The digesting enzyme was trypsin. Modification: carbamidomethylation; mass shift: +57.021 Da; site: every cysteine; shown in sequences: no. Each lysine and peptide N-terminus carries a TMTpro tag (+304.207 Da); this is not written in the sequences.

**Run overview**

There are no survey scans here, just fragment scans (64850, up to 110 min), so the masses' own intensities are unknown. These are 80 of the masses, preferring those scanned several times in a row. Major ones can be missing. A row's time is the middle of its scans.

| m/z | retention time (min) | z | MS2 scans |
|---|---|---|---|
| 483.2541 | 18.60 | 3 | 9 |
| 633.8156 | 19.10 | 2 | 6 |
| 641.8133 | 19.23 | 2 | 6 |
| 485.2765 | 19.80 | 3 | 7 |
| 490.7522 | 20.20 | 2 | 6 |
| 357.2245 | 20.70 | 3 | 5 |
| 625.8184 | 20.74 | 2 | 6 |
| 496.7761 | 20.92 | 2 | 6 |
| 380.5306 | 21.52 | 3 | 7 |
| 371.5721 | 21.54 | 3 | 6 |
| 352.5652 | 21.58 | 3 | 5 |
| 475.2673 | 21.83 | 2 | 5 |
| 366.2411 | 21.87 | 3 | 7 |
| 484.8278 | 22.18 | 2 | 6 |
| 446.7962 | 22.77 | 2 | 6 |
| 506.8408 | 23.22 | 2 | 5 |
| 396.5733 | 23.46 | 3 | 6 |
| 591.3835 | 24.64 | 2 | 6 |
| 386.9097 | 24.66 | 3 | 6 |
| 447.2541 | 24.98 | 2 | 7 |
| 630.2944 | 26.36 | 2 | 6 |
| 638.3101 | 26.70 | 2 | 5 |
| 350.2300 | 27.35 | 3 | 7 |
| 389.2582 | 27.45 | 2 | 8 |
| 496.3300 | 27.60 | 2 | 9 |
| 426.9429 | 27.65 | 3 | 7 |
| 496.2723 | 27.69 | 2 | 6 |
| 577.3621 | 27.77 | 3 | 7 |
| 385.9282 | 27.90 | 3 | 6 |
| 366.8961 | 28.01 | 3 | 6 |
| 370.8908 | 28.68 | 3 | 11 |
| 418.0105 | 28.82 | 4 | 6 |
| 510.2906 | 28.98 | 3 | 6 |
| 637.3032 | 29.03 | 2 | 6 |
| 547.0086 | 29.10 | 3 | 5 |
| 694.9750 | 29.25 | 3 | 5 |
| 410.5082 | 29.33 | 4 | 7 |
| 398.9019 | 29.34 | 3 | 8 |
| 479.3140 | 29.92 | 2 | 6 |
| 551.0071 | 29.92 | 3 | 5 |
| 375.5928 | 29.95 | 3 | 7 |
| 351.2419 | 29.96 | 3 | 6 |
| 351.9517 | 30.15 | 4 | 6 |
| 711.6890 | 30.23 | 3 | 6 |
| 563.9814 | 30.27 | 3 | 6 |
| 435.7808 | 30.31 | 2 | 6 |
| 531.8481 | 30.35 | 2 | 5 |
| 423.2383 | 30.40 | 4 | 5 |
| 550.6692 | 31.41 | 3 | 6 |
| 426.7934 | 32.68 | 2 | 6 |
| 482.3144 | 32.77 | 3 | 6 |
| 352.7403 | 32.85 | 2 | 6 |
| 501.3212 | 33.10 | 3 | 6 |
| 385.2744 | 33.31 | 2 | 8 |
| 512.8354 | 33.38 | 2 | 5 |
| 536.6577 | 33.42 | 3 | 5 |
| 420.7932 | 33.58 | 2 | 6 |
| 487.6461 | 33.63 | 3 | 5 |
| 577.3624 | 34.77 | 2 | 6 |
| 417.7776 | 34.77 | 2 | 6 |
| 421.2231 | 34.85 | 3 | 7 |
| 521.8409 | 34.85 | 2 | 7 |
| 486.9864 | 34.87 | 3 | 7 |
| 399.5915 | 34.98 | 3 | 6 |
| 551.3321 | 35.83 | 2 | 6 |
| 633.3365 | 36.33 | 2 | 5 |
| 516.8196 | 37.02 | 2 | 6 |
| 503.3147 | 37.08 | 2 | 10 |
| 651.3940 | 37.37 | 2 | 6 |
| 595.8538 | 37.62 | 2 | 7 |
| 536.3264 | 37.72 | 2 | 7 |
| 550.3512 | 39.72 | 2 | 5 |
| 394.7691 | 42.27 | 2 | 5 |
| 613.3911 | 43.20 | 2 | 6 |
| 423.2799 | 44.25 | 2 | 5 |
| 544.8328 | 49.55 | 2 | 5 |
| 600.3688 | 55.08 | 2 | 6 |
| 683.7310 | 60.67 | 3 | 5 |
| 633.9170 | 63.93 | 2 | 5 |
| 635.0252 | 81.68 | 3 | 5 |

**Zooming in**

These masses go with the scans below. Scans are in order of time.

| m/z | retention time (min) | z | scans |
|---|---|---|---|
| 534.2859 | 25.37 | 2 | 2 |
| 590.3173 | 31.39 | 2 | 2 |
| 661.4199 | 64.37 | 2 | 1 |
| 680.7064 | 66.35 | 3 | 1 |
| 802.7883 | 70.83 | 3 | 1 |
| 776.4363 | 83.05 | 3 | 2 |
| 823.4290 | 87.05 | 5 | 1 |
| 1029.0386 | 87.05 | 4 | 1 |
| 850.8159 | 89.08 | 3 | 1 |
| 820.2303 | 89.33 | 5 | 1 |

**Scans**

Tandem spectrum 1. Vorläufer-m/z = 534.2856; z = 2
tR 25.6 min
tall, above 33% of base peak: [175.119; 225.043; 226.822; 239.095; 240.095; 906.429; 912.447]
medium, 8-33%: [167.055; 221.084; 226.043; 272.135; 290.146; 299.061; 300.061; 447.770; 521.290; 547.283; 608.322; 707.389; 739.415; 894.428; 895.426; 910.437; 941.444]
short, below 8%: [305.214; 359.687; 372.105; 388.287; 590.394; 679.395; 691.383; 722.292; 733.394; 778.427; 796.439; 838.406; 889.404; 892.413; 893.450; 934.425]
Sequence: TDSVAN[Deamidated]R (confidence 0.99)
Peak identities:
* 175.119 = y1
* 272.135 = y2-H2O
* 290.146 = y2
* 305.214 = intact tag
* 521.290 = b2
* 547.283 = y5
* 608.322 = b3
* 679.395 = a4
* 707.389 = b4
* 778.427 = b5
* 893.450 = b6

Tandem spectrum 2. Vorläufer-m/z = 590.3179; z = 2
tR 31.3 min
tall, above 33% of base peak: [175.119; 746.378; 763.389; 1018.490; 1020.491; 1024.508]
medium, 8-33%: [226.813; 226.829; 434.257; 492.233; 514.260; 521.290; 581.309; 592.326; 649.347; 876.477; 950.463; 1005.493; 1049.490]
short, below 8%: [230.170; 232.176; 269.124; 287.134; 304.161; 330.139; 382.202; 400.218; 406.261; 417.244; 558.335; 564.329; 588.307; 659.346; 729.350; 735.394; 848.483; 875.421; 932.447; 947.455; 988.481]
Sequence: ESAGNLER (confidence 0.99)
Peak identities:
* 175.119 = y1
* 287.134 = y2-NH3
* 304.161 = y2
* 330.139 = SAGN internal
* 400.218 = y3-NH3
* 406.261 = a1
* 417.244 = y3
* 434.257 = b1
* 514.260 = y4-NH3
* 521.290 = b2
* 564.329 = a3
* 581.309 = prec-H2O²⁺
* 588.307 = y5
* 592.326 = b3
* 649.347 = b4
* 659.346 = y6
* 729.350 = y7-NH3
* 735.394 = a5
* 746.378 = y7
* 763.389 = b5
* 848.483 = a6
* 876.477 = b6
* 988.481 = b7-NH3

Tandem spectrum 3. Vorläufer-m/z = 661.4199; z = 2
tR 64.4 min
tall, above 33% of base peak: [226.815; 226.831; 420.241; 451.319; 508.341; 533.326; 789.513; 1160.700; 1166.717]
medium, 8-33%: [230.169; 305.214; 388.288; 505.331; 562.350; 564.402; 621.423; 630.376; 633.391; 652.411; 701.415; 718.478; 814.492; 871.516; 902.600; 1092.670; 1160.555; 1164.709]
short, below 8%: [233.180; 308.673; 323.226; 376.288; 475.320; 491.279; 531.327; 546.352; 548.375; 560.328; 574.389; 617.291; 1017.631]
Sequence: DLPALGK (confidence 0.99)
Peak identities:
* 305.214 = intact tag
* 420.241 = b1
* 451.319 = y1
* 505.331 = a2
* 508.341 = y2
* 533.326 = b2
* 621.423 = y3
* 630.376 = b3
* 652.411 = prec-H2O²⁺
* 701.415 = b4
* 789.513 = y5
* 814.492 = b5
* 871.516 = b6
* 902.600 = y6

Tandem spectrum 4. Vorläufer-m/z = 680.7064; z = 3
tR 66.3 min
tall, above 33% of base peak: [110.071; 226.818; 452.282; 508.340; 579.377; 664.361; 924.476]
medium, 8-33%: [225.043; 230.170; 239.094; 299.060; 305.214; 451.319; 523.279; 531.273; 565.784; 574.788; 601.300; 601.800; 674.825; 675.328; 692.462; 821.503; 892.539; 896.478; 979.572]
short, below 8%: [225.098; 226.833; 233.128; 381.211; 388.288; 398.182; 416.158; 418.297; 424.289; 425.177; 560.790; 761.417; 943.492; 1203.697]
Sequence: FPDPYHSAELAGK (confidence 0.99)
Peak identities:
* 110.071 = Imm-H
* 225.098 = HS internal
* 305.214 = intact tag
* 398.182 = PYH internal
* 424.289 = a1
* 425.177 = HSAE internal
* 451.319 = y1
* 452.282 = b1
* 508.340 = y2
* 531.273 = b6²⁺
* 565.784 = b7-H2O²⁺
* 574.788 = b7²⁺
* 579.377 = y3
* 601.300 = b8-H2O²⁺
* 601.800 = b8-H2O²⁺ 13C
* 664.361 = b3
* 674.825 = b9²⁺
* 675.328 = b9²⁺ 13C
* 692.462 = y4
* 761.417 = b4
* 821.503 = y5
* 892.539 = y6
* 896.478 = a5
* 924.476 = b5
* 979.572 = y7

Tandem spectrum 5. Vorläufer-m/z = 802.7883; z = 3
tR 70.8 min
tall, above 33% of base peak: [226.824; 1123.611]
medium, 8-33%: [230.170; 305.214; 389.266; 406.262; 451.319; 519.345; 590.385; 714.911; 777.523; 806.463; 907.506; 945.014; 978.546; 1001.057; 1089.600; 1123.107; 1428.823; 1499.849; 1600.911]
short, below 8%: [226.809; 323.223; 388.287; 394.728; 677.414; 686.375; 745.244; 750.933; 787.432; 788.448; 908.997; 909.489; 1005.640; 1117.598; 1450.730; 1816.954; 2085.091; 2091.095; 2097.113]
Sequence: TIASETAPYYLDAVRK (confidence 0.65) or TLASETAPYYLDAVRK (confidence 0.35)
The sequence fits with Ile and with Leu.
Peak identities, taking the likeliest candidate:
* 305.214 = intact tag
* 389.266 = y4²⁺
* 406.262 = b1
* 451.319 = y1
* 519.345 = b2
* 590.385 = b3
* 677.414 = b4
* 714.911 = y9²⁺
* 777.523 = y4
* 788.448 = b5-H2O
* 806.463 = b5
* 907.506 = b6
* 908.997 = y13²⁺
* 978.546 = b7
* 1001.057 = y15²⁺
* 1005.640 = y6
* 1428.823 = y9
* 1499.849 = y10
* 1600.911 = y11
* 1816.954 = y13

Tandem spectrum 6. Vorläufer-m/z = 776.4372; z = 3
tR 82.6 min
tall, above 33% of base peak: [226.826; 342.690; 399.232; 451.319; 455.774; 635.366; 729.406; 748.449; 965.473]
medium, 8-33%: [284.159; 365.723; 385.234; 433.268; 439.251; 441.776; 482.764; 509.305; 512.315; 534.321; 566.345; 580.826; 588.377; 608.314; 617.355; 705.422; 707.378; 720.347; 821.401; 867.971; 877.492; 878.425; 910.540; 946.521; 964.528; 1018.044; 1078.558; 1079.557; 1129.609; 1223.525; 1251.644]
Sequence: QHNLIIFADEIYDK (confidence 0.99)
Peak identities:
* 342.690 = b3²⁺
* 399.232 = b4²⁺
* 433.268 = b1
* 451.319 = y1
* 455.774 = b5²⁺
* 512.315 = b6²⁺
* 566.345 = y2
* 729.406 = y3
* 910.540 = b5
Apparently also in the isolation window: ASATIESLTALSGNVGVNYR (3+), giving b3 534.321, y5 608.314, b4 635.366, y6 707.378, b5 748.449, b6 877.492, b7 964.528, y9 965.473, y10 1078.558

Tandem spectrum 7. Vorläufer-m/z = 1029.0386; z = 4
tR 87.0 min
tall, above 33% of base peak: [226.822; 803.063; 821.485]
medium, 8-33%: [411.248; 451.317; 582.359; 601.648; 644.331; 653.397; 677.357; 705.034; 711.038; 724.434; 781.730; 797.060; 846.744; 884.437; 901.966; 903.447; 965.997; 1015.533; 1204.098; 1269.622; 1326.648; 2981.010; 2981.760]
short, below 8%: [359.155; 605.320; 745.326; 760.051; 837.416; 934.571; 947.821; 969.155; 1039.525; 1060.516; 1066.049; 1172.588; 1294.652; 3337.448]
Sequence: AGGDHGNKGEEAAQVTM[Oxidation]EMIGLTQEIPAAMK (confidence 0.85) or AGGDHGNKGEEAAQVTMEM[Oxidation]IGLTQEIPAAMK (confidence 0.15)
Positional isomers that this scan does not fully resolve.
Peak identities, taking the likeliest candidate:
* 359.155 = TQE internal
* 411.248 = y5²⁺
* 451.317 = y1
* 582.359 = y2
* 601.648 = b13³⁺
* 605.320 = b4
* 644.331 = b14³⁺
* 653.397 = y3
* 677.357 = b15³⁺
* 711.038 = b16³⁺
* 724.434 = y4
* 760.051 = b17³⁺
* 803.063 = b18³⁺
* 821.485 = y5
* 846.744 = b19³⁺
* 884.437 = b20³⁺
* 901.966 = b13²⁺
* 903.447 = b21³⁺
* 934.571 = y6
* 965.997 = b14²⁺
* 1015.533 = b15²⁺
* 1060.516 = b25³⁺
* 1066.049 = b16²⁺
* 1204.098 = b18²⁺
* 1269.622 = b19²⁺

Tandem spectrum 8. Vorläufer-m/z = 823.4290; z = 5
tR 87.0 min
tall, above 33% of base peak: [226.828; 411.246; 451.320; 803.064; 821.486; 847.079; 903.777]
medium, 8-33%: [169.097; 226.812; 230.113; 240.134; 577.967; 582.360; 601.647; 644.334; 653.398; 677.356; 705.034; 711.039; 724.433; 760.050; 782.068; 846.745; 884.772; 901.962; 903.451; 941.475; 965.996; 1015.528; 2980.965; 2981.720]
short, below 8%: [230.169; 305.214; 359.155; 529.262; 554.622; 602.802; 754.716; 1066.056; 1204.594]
Sequence: AGGDHGNKGEEAAQVTMEM[Oxidation]IGLTQEIPAAMK (confidence 0.50) or AGGDHGNKGEEAAQVTM[Oxidation]EMIGLTQEIPAAMK (confidence 0.40)
Positional isomers that this scan does not fully resolve.
Peak identities, taking the likeliest candidate:
* 169.097 = PA internal
* 230.113 = TQ internal
* 240.134 = PAA internal
* 305.214 = intact tag
* 359.155 = TQE internal
* 411.246 = y5²⁺
* 451.320 = y1
* 577.967 = b12³⁺
* 582.360 = y2
* 601.647 = b13³⁺
* 644.334 = b14³⁺
* 653.398 = y3
* 677.356 = b15³⁺
* 711.039 = b16³⁺
* 724.433 = y4
* 754.716 = b17³⁺
* 821.486 = y5
* 846.745 = b19³⁺
* 847.079 = b19³⁺ 13C
* 901.962 = b13²⁺
* 903.451 = b21³⁺
* 965.996 = b14²⁺
* 1015.528 = b15²⁺
* 1066.056 = b16²⁺

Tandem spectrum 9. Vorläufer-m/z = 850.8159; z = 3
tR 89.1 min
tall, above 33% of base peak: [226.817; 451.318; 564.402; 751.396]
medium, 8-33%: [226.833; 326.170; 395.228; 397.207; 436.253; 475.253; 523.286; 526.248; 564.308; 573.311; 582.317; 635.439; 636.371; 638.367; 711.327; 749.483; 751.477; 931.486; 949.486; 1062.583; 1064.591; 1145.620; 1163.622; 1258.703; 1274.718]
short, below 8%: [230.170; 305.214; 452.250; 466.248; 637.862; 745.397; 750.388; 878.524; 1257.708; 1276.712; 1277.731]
Sequence: MSIDPTLTLPLDAENALK (confidence 0.99)
Peak identities:
* 305.214 = intact tag
* 326.170 = IDP internal
* 397.207 = PLDA internal
* 436.253 = b1
* 451.318 = y1
* 523.286 = b2
* 526.248 = PLDAE internal
* 564.402 = y2
* 635.439 = y3
* 636.371 = b3
* 637.862 = y9²⁺
* 638.367 = y9²⁺ 13C
* 749.483 = y4
* 751.396 = b4
* 878.524 = y5
* 931.486 = b6-H2O
* 949.486 = b6
* 1062.583 = b7
* 1064.591 = y7
* 1145.620 = b8-H2O
* 1163.622 = b8
* 1257.708 = y9-NH3
* 1258.703 = b9-H2O
* 1274.718 = y9
* 1276.712 = b9

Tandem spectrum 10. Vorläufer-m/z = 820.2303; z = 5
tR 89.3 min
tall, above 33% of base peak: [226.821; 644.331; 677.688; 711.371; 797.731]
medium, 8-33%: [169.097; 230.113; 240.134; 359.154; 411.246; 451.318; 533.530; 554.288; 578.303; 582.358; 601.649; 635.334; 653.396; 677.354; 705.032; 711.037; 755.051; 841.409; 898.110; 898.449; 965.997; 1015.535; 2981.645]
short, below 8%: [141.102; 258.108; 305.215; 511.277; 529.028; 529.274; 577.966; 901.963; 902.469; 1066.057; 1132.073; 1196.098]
Against scan 7, this peptide measures about 16.01 Da lighter. Shared peaks include that scan's b15²⁺, b15³⁺, b16²⁺, b16³⁺, y1, y2, y3 and y5²⁺. Moved by the same mass, divided by the ion's charge: scan 7's b18²⁺ to 1196.098, b18³⁺ to 797.731, b19³⁺ to 841.409, b21³⁺ to 898.110.
Sequence: AGGDHGNKGEEAAQVTMEMIGLTQEIPAAMK (confidence 0.90)
Peak identities:
* 141.102 = PA-CO internal
* 169.097 = PA internal
* 230.113 = TQ internal
* 240.134 = PAA internal
* 258.108 = QE internal
* 305.215 = intact tag
* 359.154 = TQE internal
* 411.246 = y5²⁺
* 451.318 = y1
* 511.277 = b10³⁺
* 554.288 = b11³⁺
* 577.966 = b12³⁺
* 578.303 = b12³⁺ 13C
* 582.358 = y2
* 601.649 = b13³⁺
* 644.331 = b14³⁺
* 653.396 = y3
* 677.354 = b15³⁺
* 677.688 = b15³⁺ 13C
* 711.037 = b16³⁺
* 711.371 = b16³⁺ 13C
* 797.731 = b18³⁺
* 841.409 = b19³⁺
* 898.110 = b21³⁺
* 898.449 = b21³⁺ 13C
* 901.963 = b13²⁺
* 902.469 = b13²⁺ 13C
* 965.997 = b14²⁺
* 1015.535 = b15²⁺
* 1066.057 = b16²⁺
* 1196.098 = b18²⁺

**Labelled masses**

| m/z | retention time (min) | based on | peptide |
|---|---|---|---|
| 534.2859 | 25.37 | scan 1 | TDSVAN[Deamidated]R |
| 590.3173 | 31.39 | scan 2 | ESAGNLER |
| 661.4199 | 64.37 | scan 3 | DLPALGK |
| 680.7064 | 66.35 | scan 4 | FPDPYHSAELAGK |
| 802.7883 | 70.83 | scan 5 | TIASETAPYYLDAVRK (I or L uncertain) |
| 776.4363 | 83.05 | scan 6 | QHNLIIFADEIYDK |
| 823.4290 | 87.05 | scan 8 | AGGDHGNKGEEAAQVTMEM[Oxidation]IGLTQEIPAAMK (site uncertain) |
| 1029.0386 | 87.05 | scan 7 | AGGDHGNKGEEAAQVTM[Oxidation]EMIGLTQEIPAAMK (site uncertain) |
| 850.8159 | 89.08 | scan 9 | MSIDPTLTLPLDAENALK |
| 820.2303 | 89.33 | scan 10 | AGGDHGNKGEEAAQVTMEMIGLTQEIPAAMK |